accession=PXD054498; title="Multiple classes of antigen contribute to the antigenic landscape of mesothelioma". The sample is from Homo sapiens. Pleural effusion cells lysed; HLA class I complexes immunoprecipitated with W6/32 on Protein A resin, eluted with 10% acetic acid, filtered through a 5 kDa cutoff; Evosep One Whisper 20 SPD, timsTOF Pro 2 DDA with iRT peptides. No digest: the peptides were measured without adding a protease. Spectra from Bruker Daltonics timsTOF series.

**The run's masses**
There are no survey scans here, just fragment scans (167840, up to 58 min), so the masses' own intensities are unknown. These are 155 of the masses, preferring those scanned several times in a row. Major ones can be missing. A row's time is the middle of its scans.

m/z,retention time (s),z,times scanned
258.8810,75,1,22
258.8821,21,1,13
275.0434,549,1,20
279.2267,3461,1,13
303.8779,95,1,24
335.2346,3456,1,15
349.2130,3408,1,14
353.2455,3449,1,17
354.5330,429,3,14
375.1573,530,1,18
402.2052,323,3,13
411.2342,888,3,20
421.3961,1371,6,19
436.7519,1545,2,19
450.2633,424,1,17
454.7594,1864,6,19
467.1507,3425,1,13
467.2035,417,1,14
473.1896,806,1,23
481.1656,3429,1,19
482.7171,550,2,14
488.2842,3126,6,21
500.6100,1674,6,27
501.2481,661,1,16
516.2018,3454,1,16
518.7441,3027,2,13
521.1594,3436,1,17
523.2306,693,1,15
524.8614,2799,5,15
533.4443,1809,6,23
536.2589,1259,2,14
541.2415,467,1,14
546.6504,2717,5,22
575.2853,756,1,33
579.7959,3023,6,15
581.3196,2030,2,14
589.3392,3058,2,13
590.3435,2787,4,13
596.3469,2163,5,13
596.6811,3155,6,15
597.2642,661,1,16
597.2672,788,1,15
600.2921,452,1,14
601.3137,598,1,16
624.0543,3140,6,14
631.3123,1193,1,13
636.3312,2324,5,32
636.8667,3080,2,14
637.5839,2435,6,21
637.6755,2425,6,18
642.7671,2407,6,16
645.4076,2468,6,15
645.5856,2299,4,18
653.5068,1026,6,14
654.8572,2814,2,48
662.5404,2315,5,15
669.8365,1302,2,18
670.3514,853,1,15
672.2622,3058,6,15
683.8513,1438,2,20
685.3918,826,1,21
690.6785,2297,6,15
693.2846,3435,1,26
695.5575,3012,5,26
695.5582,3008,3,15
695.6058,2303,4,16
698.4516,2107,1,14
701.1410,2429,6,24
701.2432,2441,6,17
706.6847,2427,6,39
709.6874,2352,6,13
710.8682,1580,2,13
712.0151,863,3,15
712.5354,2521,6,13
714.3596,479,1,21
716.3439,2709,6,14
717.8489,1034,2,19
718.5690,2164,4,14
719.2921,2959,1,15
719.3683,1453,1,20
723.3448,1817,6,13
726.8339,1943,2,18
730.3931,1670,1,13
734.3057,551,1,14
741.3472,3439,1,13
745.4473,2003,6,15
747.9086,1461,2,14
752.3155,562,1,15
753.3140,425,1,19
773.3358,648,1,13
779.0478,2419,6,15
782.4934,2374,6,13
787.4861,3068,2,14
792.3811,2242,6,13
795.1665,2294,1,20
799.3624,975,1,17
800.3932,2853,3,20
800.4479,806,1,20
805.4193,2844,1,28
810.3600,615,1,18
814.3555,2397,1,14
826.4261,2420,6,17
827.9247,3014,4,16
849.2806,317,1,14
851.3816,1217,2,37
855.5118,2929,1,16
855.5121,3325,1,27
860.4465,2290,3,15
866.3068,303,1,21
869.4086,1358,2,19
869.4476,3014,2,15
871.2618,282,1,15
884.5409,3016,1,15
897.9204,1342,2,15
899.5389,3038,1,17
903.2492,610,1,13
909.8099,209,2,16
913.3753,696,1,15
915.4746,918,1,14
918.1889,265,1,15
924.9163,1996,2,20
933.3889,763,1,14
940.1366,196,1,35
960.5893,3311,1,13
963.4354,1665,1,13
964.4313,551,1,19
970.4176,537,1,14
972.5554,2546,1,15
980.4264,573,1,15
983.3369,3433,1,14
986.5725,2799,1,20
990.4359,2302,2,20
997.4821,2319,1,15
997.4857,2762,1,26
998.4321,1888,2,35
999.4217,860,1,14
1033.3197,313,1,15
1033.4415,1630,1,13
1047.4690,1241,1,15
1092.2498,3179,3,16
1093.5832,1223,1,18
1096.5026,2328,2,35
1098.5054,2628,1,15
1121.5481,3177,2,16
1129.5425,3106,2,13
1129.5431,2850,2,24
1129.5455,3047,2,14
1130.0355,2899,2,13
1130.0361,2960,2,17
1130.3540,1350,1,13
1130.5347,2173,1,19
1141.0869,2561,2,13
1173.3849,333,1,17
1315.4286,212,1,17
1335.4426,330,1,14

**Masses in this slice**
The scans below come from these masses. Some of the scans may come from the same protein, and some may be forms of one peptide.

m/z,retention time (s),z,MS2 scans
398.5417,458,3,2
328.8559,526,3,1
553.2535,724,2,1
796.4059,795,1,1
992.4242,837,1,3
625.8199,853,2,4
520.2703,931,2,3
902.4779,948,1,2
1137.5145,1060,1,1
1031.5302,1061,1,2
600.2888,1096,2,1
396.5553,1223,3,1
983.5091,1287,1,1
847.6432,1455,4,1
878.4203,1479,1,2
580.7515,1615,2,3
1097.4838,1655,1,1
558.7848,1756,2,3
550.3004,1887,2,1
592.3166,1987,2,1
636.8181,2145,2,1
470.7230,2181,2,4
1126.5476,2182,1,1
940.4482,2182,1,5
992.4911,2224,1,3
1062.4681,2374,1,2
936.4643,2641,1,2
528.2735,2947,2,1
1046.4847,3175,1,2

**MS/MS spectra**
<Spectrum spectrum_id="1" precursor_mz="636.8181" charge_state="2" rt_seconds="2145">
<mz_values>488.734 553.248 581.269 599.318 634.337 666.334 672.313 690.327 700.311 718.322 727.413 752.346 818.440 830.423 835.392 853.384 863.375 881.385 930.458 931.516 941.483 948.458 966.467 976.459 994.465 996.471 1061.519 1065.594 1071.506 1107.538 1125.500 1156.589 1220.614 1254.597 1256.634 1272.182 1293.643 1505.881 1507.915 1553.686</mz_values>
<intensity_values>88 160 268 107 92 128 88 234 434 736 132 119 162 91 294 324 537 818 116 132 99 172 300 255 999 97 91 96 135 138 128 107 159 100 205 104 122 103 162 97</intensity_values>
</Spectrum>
Marked peaks: b5 at 581.269 | b6 at 718.322 | b7 at 881.385 | b8 at 994.465 | b9 at 1107.538 | b6-18 at 700.311 | b7-18 at 863.375 | b8-18 at 976.459 | b8-18^2+ at 488.734 | a6 at 690.327 | a7 at 853.384 | a8 at 966.467
Sequence: ETVNHHYLLF
Confidence in the match: confident, 99%
Next best: none

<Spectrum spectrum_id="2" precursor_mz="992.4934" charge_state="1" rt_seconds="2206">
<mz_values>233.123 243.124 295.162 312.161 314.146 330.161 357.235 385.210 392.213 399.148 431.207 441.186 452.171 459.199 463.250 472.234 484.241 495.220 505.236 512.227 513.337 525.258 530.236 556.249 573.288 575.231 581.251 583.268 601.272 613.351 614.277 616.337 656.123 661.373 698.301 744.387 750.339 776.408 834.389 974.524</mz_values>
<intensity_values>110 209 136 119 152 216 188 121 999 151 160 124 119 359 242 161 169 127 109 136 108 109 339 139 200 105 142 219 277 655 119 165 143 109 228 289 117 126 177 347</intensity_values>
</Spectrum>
Marked peaks: y2 at 295.162 | y3 at 392.213 | y4 at 463.250 | y7 at 776.408 | b3 at 330.161 | b4 at 459.199 | b5 at 530.236 | b6 at 601.272 | b4-18 at 441.186 | b5-18 at 512.227 | b6-18 at 583.268 | a4 at 431.207 | a6 at 573.288
Sequence: SELEAAPYL
Confidence in the match: confident, 99%
Next best: none

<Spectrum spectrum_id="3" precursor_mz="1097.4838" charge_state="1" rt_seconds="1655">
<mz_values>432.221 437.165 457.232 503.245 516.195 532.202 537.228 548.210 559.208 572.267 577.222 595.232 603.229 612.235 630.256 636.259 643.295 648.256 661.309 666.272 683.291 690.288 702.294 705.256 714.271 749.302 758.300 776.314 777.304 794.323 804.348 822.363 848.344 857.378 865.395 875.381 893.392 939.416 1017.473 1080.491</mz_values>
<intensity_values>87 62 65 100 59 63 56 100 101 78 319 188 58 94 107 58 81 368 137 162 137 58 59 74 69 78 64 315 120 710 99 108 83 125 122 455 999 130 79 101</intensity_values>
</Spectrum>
Marked peaks: y3 at 432.221 | y8 at 939.416 | b4 at 437.165 | b6 at 595.232 | b7 at 666.272 | b8 at 794.323 | b9 at 893.392 | b6-18 at 577.222 | b7-18 at 648.256 | b8-18 at 776.314 | b8-17 at 777.304 | b9-18 at 875.381 | a9 at 865.395
Sequence: ASYDGTAQVW
Confidence in the match: confident, 99%
Next best: none

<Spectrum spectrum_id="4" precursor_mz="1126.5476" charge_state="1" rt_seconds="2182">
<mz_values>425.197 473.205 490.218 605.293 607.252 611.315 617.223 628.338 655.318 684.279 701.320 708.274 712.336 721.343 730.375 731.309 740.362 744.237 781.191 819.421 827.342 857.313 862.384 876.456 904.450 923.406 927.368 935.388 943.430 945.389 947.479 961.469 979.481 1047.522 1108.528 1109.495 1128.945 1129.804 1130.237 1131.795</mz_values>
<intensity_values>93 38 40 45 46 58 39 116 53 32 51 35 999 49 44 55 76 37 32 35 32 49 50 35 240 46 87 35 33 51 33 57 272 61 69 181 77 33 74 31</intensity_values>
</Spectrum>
Marked peaks: y5 at 655.318 | y6 at 712.336 | b6 at 628.338 | b8 at 904.450 | b9 at 961.469 | b6-17 at 611.315 | a8 at 876.456 | p-18 at 1108.528
Sequence: SVIDGRFEGF
Confidence in the match: confident, 99%
Next best: none

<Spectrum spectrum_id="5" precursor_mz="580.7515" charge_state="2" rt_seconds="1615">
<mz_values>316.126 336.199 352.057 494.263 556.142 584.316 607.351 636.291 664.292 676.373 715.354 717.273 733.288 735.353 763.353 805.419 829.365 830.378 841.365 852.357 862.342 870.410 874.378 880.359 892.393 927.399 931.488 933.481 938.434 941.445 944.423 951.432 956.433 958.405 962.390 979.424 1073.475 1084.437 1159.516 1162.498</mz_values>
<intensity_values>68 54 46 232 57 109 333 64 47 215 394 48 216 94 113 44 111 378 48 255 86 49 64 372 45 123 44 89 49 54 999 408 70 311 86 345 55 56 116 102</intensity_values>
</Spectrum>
Marked peaks: y4 at 584.316 | y5 at 715.354 | y6 at 830.378 | y7 at 944.423 | y8 at 1073.475 | b6 at 733.288 | b7 at 880.359 | b8 at 979.424 | y7-17 at 927.399 | b7-18 at 862.342 | b8-17 at 962.390 | a7 at 852.357 | a8 at 951.432
Sequence: SENDMRFVY
Confidence in the match: confident, 99%
Next best: none

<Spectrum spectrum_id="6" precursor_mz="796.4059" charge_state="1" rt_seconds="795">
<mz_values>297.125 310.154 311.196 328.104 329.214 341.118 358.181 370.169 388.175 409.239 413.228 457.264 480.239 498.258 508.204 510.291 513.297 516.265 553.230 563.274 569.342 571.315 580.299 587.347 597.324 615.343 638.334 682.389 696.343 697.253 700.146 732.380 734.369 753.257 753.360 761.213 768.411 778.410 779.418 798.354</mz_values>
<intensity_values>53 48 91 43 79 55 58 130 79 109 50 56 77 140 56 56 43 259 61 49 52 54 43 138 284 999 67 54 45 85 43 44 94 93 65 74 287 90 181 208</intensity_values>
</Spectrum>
Marked peaks: y3 at 409.239 | y4 at 510.291 | y6 at 638.334 | b5 at 388.175 | b6 at 516.265 | b7 at 615.343 | b5-18 at 370.169 | b6-18 at 498.258 | b7-18 at 597.324 | a7 at 587.347 | p-18 at 778.410 | p-17 at 779.418 | internal TKV at 329.214
Sequence: SAGATKVY
Confidence in the match: fairly confident, 90%
Next best: none

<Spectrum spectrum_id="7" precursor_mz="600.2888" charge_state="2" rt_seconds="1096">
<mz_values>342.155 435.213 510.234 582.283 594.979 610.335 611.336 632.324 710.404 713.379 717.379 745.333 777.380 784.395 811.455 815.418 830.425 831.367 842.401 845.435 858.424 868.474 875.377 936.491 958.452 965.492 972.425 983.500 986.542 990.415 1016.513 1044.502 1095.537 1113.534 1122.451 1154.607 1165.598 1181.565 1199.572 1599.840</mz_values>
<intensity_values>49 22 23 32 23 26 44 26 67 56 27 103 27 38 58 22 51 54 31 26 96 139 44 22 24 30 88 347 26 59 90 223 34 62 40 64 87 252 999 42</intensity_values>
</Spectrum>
Marked peaks: y2 at 342.155 | y4 at 611.336 | y5 at 710.404 | y6 at 811.455 | y7 at 868.474 | y8 at 983.500 | b7 at 745.333 | b8 at 858.424 | b9 at 1044.502 | y8-18 at 965.492 | a8 at 830.425 | a9 at 1016.513 | p at 1199.572
Sequence: SEDGTVRIWH
Confidence in the match: confident, 99%
Next best: none

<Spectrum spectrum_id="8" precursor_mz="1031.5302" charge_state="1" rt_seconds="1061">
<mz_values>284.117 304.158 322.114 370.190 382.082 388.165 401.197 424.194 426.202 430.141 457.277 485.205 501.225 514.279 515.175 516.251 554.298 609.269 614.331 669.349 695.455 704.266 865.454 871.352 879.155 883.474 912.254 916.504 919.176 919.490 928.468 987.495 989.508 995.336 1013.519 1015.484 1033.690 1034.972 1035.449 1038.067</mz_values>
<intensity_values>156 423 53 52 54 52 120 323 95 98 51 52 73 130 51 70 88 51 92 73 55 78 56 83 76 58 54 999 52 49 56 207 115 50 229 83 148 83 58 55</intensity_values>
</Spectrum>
Marked peaks: y2 at 304.158 | y8 at 916.504 | b4 at 401.197 | b5 at 514.279 | y4-17 at 501.225 | y5-17 at 614.331 | p-18 at 1013.519
Sequence: DSVVIVDER
Confidence in the match: confident, 99%
Next best: none

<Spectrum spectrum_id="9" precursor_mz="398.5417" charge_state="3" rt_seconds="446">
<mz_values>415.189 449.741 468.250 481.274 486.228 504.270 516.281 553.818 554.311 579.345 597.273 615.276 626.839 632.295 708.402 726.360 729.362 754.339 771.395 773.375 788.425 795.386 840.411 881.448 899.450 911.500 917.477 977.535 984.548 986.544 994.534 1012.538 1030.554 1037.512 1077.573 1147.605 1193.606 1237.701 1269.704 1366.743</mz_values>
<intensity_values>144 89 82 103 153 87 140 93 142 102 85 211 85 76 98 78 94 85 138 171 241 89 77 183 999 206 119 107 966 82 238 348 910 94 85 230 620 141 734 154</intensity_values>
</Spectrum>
Marked peaks: y4 at 579.345 | y5 at 708.402 | y8 at 1037.512 | b3 at 415.189 | b4 at 486.228 | b5 at 615.276 | b6 at 771.395 | b7 at 899.450 | b8 at 1012.538 | b5-18 at 597.273 | b6-17 at 754.339 | b7-18 at 881.448 | b8-18 at 994.534 | a8 at 984.548 | p at 1193.606
Sequence: REEAERKLY
Confidence in the match: confident, 99%
Next best: none

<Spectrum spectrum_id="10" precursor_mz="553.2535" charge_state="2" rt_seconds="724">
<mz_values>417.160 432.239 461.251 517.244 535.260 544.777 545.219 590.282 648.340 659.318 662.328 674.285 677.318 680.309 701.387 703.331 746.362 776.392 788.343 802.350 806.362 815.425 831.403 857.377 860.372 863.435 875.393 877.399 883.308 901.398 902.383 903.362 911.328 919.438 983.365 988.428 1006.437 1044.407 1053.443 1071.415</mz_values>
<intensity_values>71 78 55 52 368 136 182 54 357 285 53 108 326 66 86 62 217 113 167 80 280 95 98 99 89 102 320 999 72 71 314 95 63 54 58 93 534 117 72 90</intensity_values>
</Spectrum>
Marked peaks: y3 at 461.251 | y4 at 590.282 | y5 at 677.318 | y6 at 806.362 | y7 at 877.399 | y8 at 1006.437 | b8 at 901.398 | y5-18 at 659.318 | y6-18 at 788.343 | y7-17 at 860.372 | y8-18 at 988.428 | internal EAES at 417.160
Sequence: VEAESEQKW
Confidence in the match: confident, 99%
Next best: none

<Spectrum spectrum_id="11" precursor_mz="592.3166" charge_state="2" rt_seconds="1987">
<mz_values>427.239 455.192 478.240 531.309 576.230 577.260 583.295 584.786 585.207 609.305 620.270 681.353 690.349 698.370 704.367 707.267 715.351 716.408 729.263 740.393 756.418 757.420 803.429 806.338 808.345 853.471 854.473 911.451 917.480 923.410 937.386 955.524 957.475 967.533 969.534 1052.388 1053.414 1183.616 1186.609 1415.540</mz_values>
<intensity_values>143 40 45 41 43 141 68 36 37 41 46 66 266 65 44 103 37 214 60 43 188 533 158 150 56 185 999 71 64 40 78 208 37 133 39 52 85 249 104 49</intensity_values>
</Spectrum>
Marked peaks: nothing assigned
Sequence: unknown

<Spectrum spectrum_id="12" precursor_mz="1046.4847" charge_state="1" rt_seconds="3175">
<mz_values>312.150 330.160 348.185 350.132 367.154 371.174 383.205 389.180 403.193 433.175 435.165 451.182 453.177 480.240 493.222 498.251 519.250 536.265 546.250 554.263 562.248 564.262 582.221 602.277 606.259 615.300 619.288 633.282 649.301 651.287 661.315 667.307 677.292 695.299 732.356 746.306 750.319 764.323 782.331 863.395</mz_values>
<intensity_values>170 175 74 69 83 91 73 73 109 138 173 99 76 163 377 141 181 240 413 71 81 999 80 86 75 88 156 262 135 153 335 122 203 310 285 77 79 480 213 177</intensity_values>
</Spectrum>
Marked peaks: y5 at 554.263 | b3 at 330.160 | b4 at 493.222 | b5 at 564.262 | b6 at 695.299 | b7 at 782.331 | b5-18 at 546.250 | b6-18 at 677.292 | b7-18 at 764.323 | b8-18 at 863.395 | a5 at 536.265 | a6 at 667.307 | internal IYA at 348.185 | internal AMSV at 389.180 | internal YAMS at 453.177
Sequence: DTIYAMSVF
Confidence in the match: confident, 99%
Next best: none

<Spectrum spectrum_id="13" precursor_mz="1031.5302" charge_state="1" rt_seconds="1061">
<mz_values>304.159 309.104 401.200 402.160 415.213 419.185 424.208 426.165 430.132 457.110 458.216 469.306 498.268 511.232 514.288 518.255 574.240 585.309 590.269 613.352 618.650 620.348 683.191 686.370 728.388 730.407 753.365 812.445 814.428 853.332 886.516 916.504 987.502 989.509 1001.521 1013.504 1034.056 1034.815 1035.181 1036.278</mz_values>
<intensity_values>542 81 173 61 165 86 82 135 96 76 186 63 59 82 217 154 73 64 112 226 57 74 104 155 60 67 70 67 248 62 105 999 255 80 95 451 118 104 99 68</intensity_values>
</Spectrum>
The same precursor as scan 8 and at about the same time. Recurring here: scan 8's b4, b5, y2 and y8.
Marked peaks: y2 at 304.159 | y3 at 419.185 | y4 at 518.255 | y6 at 730.407 | y8 at 916.504 | b4 at 401.200 | b5 at 514.288 | b6 at 613.352 | b7 at 728.388 | y7-17 at 812.445 | p-18 at 1013.504
Sequence: DSVVIVDER
Confidence in the match: confident, 99%
Next best: none

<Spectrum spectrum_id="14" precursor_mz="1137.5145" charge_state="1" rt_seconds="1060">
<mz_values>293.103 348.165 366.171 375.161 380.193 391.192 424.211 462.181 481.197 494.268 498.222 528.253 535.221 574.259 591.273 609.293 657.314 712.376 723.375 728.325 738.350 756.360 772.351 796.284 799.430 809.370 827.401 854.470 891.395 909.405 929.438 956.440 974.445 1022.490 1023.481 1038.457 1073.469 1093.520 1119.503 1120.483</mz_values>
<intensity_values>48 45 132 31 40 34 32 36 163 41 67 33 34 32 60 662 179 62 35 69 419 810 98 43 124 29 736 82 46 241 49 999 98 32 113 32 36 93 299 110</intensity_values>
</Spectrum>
Marked peaks: y5 at 657.314 | y6 at 772.351 | y7 at 909.405 | y8 at 1022.490 | b3 at 366.171 | b4 at 481.197 | b5 at 609.293 | b6 at 756.360 | b7 at 827.401 | b8 at 956.440 | y7-18 at 891.395 | b5-18 at 591.273 | b6-18 at 738.350 | b7-18 at 809.370 | p-18 at 1119.503 | p-17 at 1120.483 | internal DKF at 391.192 | internal IHDK at 494.268 | internal HDKF at 528.253
Sequence: DIHDKFAEY
Confidence in the match: confident, 99%
Next best: none

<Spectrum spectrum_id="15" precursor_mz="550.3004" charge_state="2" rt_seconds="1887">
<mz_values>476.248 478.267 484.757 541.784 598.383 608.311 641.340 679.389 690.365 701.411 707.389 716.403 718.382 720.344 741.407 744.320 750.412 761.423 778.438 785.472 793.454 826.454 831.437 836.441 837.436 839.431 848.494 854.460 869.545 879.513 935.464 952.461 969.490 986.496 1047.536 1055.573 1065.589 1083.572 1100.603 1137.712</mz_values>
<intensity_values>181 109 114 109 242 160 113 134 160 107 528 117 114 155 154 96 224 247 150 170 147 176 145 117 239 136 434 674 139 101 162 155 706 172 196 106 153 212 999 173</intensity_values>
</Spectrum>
Marked peaks: y7 at 848.494 | b6 at 707.389 | b7 at 854.460 | b8^2+ at 484.757 | b6-17 at 690.365 | b7-18 at 836.441 | b7-17 at 837.436 | b8-17^2+ at 476.248 | a6 at 679.389 | a7 at 826.454 | p-17^2+ at 541.784
Sequence: NHSRIVFNL
Confidence in the match: confident, 99%
Next best: none

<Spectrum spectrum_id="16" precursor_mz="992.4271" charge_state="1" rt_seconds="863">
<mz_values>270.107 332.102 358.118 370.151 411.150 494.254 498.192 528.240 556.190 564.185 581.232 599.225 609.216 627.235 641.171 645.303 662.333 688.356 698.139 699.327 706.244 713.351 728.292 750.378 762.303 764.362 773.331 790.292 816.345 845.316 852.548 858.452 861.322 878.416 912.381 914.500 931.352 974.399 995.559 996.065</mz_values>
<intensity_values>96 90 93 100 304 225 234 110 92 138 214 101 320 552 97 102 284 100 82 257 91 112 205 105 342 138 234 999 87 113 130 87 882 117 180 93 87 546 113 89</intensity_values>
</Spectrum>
Marked peaks: b4 at 411.150 | b5 at 498.192 | b6 at 627.235 | b7 at 790.292 | b8 at 861.322 | b6-18 at 609.216 | a7 at 762.303 | p-18 at 974.399
Sequence: AHDSSEYAI
Confidence in the match: confident, 99%
Next best: none

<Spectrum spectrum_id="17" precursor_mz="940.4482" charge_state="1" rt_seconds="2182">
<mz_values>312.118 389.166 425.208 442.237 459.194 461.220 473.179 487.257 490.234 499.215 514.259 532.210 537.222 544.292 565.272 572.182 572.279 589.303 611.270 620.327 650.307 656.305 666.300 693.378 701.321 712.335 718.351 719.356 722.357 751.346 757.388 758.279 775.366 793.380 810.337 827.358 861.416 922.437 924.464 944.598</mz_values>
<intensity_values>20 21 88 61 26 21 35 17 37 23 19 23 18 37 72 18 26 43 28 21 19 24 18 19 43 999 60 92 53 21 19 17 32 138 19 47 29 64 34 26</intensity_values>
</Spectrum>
Compared with scan 4, the neutral mass is about 186.10 Da lighter. The peaks in common include that scan's y6. Moved by the same mass: that scan's b6 to 442.237 (b4 here), b8 to 718.351 (b6 here), b9 to 775.366 (b7 here).
Marked peaks: y4 at 499.215 | y6 at 712.335 | y7 at 827.358 | b4 at 442.237 | b5 at 589.303 | b6 at 718.351 | b7 at 775.366 | y7-17 at 810.337 | b4-17 at 425.208 | b5-17 at 572.279 | b6-17 at 701.321 | p-18 at 922.437 | internal GRFE at 490.234
Sequence: IDGRFEGF
Confidence in the match: confident, 98%
Next best: none

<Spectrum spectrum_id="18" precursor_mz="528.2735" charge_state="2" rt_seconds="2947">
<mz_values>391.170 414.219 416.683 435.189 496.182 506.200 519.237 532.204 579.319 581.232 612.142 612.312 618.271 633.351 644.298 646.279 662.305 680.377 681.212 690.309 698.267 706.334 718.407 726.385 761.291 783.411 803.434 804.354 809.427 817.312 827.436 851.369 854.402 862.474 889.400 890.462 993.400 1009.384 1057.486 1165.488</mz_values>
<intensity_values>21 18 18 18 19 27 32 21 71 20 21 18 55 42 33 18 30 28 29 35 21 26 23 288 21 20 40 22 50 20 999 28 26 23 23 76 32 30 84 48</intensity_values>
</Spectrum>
Marked peaks: y5 at 579.319 | y6 at 726.385 | y7 at 827.436 | y7^2+ at 414.219 | b7 at 803.434 | b8 at 890.462 | y7-18 at 809.427 | a8 at 862.474
Sequence: DITFRIGSF
Confidence in the match: confident, 99%
Next best: none

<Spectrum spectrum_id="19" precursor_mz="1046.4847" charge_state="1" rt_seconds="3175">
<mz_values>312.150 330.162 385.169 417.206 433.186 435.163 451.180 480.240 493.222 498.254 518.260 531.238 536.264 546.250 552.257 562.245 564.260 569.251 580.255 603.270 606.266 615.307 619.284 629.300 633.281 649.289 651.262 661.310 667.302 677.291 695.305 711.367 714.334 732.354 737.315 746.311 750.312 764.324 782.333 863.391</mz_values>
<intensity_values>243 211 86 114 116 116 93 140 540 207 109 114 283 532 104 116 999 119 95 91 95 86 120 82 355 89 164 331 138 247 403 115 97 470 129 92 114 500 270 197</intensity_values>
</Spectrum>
Same precursor as scan 12 and at about the same time. Recurring here: that scan's b3, b4, b5, b6 and b7.
Marked peaks: b3 at 330.162 | b4 at 493.222 | b5 at 564.260 | b6 at 695.305 | b7 at 782.333 | b5-18 at 546.250 | b6-18 at 677.291 | b7-18 at 764.324 | b8-18 at 863.391 | a5 at 536.264 | a6 at 667.302
Sequence: DTIYAMSVF
Confidence in the match: confident, 99%
Next best: none

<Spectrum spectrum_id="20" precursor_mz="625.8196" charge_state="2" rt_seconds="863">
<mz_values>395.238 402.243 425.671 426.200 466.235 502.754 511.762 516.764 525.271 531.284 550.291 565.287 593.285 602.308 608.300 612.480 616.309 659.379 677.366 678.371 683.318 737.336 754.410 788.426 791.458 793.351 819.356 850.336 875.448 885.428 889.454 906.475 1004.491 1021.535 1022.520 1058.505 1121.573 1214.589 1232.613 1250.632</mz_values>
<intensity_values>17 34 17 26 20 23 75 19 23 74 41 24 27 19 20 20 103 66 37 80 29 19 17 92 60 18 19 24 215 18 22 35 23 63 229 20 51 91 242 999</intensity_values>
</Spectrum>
Marked peaks: y3 at 402.243 | y4 at 531.284 | y5 at 659.379 | y6 at 788.426 | y7 at 875.448 | y8 at 1022.520 | y8^2+ at 511.762 | y8-18^2+ at 502.754 | b9-18 at 1058.505 | p at 1250.632
Sequence: EVFSEKELNR
Confidence in the match: confident, 99%
Next best: none

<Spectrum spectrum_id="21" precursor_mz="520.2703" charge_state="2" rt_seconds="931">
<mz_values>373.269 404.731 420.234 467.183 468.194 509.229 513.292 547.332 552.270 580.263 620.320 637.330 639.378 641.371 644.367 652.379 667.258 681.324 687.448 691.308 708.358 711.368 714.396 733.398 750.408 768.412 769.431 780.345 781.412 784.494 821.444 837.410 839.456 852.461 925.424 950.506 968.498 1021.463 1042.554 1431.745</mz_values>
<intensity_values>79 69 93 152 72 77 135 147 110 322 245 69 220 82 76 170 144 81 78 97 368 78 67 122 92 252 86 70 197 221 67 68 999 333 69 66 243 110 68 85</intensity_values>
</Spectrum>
Marked peaks: y3 at 373.269 | y5 at 639.378 | y6 at 768.412 | y7 at 839.456 | y7^2+ at 420.234 | y8 at 968.498 | b6 at 667.258 | b7 at 780.345 | y6-18 at 750.408 | y7-18 at 821.444 | y8-18 at 950.506 | internal AEEH at 467.183 | internal EEHL at 509.229 | internal AEEH 13C at 468.194
Sequence: AEAEEHLKL
Confidence in the match: confident, 99%
Next best: none

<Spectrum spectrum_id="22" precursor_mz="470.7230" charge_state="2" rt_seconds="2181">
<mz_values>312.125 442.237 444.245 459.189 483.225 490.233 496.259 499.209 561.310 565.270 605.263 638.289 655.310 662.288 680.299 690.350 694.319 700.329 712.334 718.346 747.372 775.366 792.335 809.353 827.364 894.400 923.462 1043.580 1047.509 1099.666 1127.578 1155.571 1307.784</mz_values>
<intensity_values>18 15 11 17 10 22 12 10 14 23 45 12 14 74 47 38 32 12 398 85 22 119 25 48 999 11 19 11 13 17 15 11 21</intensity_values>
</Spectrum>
The same neutral mass as scan 17, at another charge and at about the same time. The peaks in common include that scan's b4, b6, b7, y4, y6 and y7.
Marked peaks: y4 at 499.209 | y5 at 655.310 | y6 at 712.334 | y7 at 827.364 | b4 at 442.237 | b6 at 718.346 | b7 at 775.366 | y5-17 at 638.289 | y6-18 at 694.319 | y7-18 at 809.353 | b6-18 at 700.329 | a6 at 690.350 | a7 at 747.372 | internal GRFE at 490.233
Sequence: IDGRFEGF
Confidence in the match: fairly confident, 90%
Next best: IDGFREGF, doubtful, 5%
More than one sequence is compatible with the scan.

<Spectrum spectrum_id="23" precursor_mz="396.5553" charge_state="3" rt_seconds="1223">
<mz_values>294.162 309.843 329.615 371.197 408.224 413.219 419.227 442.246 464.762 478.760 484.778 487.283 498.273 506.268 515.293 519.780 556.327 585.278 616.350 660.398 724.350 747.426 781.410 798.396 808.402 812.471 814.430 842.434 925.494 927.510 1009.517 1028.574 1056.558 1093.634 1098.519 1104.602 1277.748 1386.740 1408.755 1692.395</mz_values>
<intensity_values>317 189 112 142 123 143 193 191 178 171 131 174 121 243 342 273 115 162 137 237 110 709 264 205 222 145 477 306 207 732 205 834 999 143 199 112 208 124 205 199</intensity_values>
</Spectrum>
Marked peaks: y6 at 660.398 | y7 at 747.426 | b2 at 294.162 | b5 at 585.278 | b6^2+ at 371.197 | b7 at 842.434 | b9 at 1056.558 | b6-17 at 724.350 | b7-17^2+ at 413.219 | b9-18^2+ at 519.780 | a7 at 814.430 | a9 at 1028.574
Sequence: RHFSGRTITL
Confidence in the match: confident, 99%
Next best: none

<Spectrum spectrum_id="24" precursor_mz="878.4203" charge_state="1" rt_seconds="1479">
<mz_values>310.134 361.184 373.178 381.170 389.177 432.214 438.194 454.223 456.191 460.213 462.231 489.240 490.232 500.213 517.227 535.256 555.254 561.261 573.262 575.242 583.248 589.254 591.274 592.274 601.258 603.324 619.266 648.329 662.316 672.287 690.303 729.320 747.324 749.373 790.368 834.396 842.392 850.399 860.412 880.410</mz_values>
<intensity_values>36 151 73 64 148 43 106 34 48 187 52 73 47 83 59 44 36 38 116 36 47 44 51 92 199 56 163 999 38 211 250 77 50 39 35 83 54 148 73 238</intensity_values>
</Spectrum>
Marked peaks: y7 at 648.329 | y8 at 749.373 | b6 at 619.266 | b7 at 690.303 | b8 at 747.324 | b4-18 at 381.170 | b5-18 at 438.194 | b6-18 at 601.258 | b7-18 at 672.287 | b8-18 at 729.320 | a6 at 591.274 | a7 at 662.316 | p-18 at 860.412 | internal PAGY at 389.177 | internal PAGYA at 460.213
Sequence: ETPAGYAGL
Confidence in the match: confident, 99%
Next best: none

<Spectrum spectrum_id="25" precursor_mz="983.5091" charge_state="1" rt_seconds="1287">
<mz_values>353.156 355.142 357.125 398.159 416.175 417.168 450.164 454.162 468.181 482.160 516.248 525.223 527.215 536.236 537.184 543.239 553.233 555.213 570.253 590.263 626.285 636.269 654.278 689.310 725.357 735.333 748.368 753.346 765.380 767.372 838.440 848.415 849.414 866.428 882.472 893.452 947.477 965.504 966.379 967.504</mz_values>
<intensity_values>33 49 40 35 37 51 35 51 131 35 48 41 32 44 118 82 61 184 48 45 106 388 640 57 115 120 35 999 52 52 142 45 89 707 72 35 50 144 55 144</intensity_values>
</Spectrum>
Marked peaks: y8 at 882.472 | b3 at 353.156 | b4 at 468.181 | b5 at 555.213 | b6 at 654.278 | b7 at 753.346 | b8 at 866.428 | b4-18 at 450.164 | b6-18 at 636.269 | b7-18 at 735.333 | b8-18 at 848.415 | b8-17 at 849.414 | a5 at 527.215 | a6 at 626.285 | a7 at 725.357 | a8 at 838.440 | p-18 at 965.504 | internal NDSV at 416.175 | internal HNDS at 454.162
Sequence: THNDSVVIV
Confidence in the match: confident, 99%
Next best: none

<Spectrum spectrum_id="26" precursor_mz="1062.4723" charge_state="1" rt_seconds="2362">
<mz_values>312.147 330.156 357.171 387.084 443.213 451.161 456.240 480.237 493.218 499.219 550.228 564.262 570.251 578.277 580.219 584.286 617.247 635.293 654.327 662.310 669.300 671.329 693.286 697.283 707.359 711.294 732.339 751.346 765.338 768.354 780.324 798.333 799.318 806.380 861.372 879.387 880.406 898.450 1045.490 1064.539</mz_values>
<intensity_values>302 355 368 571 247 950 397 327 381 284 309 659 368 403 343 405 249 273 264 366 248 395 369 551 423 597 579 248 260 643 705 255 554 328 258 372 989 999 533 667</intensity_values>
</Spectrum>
Against scan 12, this peptide measures about 15.99 Da heavier. Recurring here: that scan's b3, b4 and b5. Moved by the same mass: that scan's b6 to 711.294, b7 to 798.333, y5 to 570.251.
Marked peaks: y4 at 499.219 | y5 at 570.251 | b3 at 330.156 | b4 at 493.218 | b5 at 564.262 | b6 at 711.294 | b7 at 798.333 | b6-18 at 693.286 | b7-18 at 780.324 | b8-18 at 879.387
Sequence: DTIYAM[Oxidation]SVF
Confidence in the match: confident, 99%
Next best: none

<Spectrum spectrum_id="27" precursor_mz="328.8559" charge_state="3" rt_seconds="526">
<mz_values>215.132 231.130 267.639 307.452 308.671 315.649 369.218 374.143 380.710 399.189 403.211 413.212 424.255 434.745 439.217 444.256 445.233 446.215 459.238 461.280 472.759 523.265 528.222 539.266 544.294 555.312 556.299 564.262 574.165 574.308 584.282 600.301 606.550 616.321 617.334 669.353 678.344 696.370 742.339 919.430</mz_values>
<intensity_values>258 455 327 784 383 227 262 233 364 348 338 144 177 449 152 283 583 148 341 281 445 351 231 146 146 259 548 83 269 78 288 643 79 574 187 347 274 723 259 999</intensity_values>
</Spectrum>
Marked peaks: nothing assigned
Sequence: unknown

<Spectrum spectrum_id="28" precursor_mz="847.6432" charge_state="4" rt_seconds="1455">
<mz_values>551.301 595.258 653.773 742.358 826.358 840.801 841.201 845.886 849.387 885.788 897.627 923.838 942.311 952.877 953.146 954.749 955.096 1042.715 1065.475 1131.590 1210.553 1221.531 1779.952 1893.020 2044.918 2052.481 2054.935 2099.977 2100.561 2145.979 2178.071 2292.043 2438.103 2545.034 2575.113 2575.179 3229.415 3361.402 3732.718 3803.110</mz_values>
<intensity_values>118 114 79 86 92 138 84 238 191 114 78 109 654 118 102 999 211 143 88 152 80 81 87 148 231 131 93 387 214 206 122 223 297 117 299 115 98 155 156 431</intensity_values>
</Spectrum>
Marked peaks: nothing assigned
Sequence: no reliable match

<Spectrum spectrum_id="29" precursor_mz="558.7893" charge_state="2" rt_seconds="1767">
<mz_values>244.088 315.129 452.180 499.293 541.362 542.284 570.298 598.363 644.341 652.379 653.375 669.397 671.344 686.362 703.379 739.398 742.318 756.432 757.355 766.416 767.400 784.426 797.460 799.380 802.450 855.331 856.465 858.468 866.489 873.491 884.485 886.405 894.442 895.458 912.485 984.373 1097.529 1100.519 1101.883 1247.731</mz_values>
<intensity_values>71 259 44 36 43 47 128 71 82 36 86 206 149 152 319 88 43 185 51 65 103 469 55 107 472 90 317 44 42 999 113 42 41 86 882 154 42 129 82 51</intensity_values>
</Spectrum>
Marked peaks: y5 at 703.379 | y6 at 802.450 | y7 at 873.491 | b2 at 244.088 | b3 at 315.129 | b5 at 570.298 | b6 at 671.344 | b7 at 784.426 | b8 at 912.485 | y5-17 at 686.362 | y7-17 at 856.465 | b7-18 at 766.416 | b7-17 at 767.400 | b8-17 at 895.458 | a7 at 756.432 | a8 at 884.485 | internal RTLQ at 499.293
Sequence: DQAVRTLQW
Confidence in the match: confident, 99%
Next best: none

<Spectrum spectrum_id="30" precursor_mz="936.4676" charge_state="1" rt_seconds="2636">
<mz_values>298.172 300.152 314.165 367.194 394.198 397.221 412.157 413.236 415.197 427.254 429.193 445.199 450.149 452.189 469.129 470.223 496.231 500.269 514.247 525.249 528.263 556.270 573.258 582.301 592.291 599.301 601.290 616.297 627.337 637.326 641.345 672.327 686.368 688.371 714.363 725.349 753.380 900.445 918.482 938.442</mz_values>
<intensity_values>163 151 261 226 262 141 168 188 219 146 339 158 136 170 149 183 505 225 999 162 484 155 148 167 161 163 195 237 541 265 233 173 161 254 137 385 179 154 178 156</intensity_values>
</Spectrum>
Marked peaks: y6 at 637.326 | b3 at 300.152 | b5 at 514.247 | b6 at 627.337 | b7 at 714.363 | b5-18 at 496.231 | b8-18 at 753.380 | a7 at 686.368 | p-18 at 918.482 | internal VVD at 314.165 | internal VVDL at 427.254
Sequence: EAVVDLSGF
Confidence in the match: confident, 99%
Next best: none

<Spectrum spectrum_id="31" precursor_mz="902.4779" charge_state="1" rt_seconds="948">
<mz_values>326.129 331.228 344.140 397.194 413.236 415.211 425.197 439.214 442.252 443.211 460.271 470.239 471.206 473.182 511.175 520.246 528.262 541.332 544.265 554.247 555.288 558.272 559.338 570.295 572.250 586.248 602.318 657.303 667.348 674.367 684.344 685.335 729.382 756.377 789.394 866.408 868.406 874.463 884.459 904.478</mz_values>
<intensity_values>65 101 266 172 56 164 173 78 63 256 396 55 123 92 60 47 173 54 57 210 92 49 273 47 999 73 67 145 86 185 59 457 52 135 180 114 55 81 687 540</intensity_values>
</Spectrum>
Marked peaks: y3 at 331.228 | y4 at 460.271 | y5 at 559.338 | y6 at 674.367 | b3 at 344.140 | b4 at 443.211 | b5 at 572.250 | b6 at 685.335 | b7 at 756.377 | y4-18 at 442.252 | y5-18 at 541.332 | b4-18 at 425.197 | b5-18 at 554.247 | a4 at 415.211 | p-18 at 884.459 | internal VEIA at 413.236
Sequence: EVDVEIAK
Confidence in the match: confident, 98%
Next best: none

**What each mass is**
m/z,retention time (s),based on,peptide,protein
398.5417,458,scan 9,REEAERKLY,ZAP70
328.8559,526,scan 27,not assigned,-
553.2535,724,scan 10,VEAESEQKW,COPB2
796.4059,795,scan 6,SAGATKVY,PRPS2
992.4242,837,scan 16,AHDSSEYAI,COPB2
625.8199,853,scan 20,EVFSEKELNR,PGGT1B
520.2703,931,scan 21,AEAEEHLKL,ZAP70
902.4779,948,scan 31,EVDVEIAK,SKP1
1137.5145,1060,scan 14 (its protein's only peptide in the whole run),DIHDKFAEY,RBM8A (rests on one peptide)
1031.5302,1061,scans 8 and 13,DSVVIVDER,RNF4
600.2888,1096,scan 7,SEDGTVRIWH,COPB2
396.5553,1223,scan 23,RHFSGRTITL,ADAM10
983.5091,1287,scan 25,THNDSVVIV,RNF4
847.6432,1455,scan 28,not assigned,-
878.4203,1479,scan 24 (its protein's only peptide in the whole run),ETPAGYAGL,RNF31 (rests on one peptide)
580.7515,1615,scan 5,SENDMRFVY,PGGT1B
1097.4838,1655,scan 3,ASYDGTAQVW,GEMIN5
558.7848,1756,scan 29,DQAVRTLQW,GTF3C2
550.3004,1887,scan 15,NHSRIVFNL,GEMIN5
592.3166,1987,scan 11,not assigned,-
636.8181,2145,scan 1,ETVNHHYLLF,GTF3C2
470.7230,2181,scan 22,IDGRFEGF,ADAM10
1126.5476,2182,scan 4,SVIDGRFEGF,ADAM10
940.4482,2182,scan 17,IDGRFEGF,ADAM10
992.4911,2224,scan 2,SELEAAPYL,GTF3C2
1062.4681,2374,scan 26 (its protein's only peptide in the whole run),DTIYAM[Oxidation]SVF,PIGC (rests on one peptide)
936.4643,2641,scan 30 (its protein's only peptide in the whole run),EAVVDLSGF,ZBTB11 (rests on one peptide)
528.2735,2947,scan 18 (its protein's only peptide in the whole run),DITFRIGSF,ACACB (rests on one peptide)
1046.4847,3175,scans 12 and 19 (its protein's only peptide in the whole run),DTIYAMSVF,PIGC (rests on one peptide)

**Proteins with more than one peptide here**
- Scans 1, 2 and 29: 3 peptides of General transcription factor 3C polypeptide 2 (GTF3C2, Q8WUA4). These scans cover residues 341-349, 613-621 and 789-798 of its 911 residues.
- Scans 3 and 15: 2 peptides of Gem-associated protein 5 (GEMIN5, Q8TEQ6). These scans cover residues 332-340 and 658-667 of its 1508 residues.
- Scans 4, 17, 22 and 23: 3 peptides of Disintegrin and metalloproteinase domain-containing protein 10 (ADAM10, O14672). These scans cover residues 118-127 and 617-626 of its 748 residues.
- Scans 5 and 20: 2 peptides of Geranylgeranyl transferase type-1 subunit beta (PGGT1B, P53609). These scans cover residues 168-176 and 238-247 of its 377 residues.
- Scans 7, 10 and 16: 3 peptides of Coatomer subunit beta' (COPB2, P35606). These scans cover residues 248-257, 397-405 and 662-670 of its 906 residues.
- Scans 8, 13 and 25: 2 peptides of E3 ubiquitin-protein ligase RNF4 (RNF4, P78317). These scans cover residues 62-73 of its 190 residues.
- Scans 9 and 21: 2 peptides of Tyrosine-protein kinase ZAP-70 (ZAP70, P43403). These scans cover residues 18-26 and 170-178 of its 619 residues.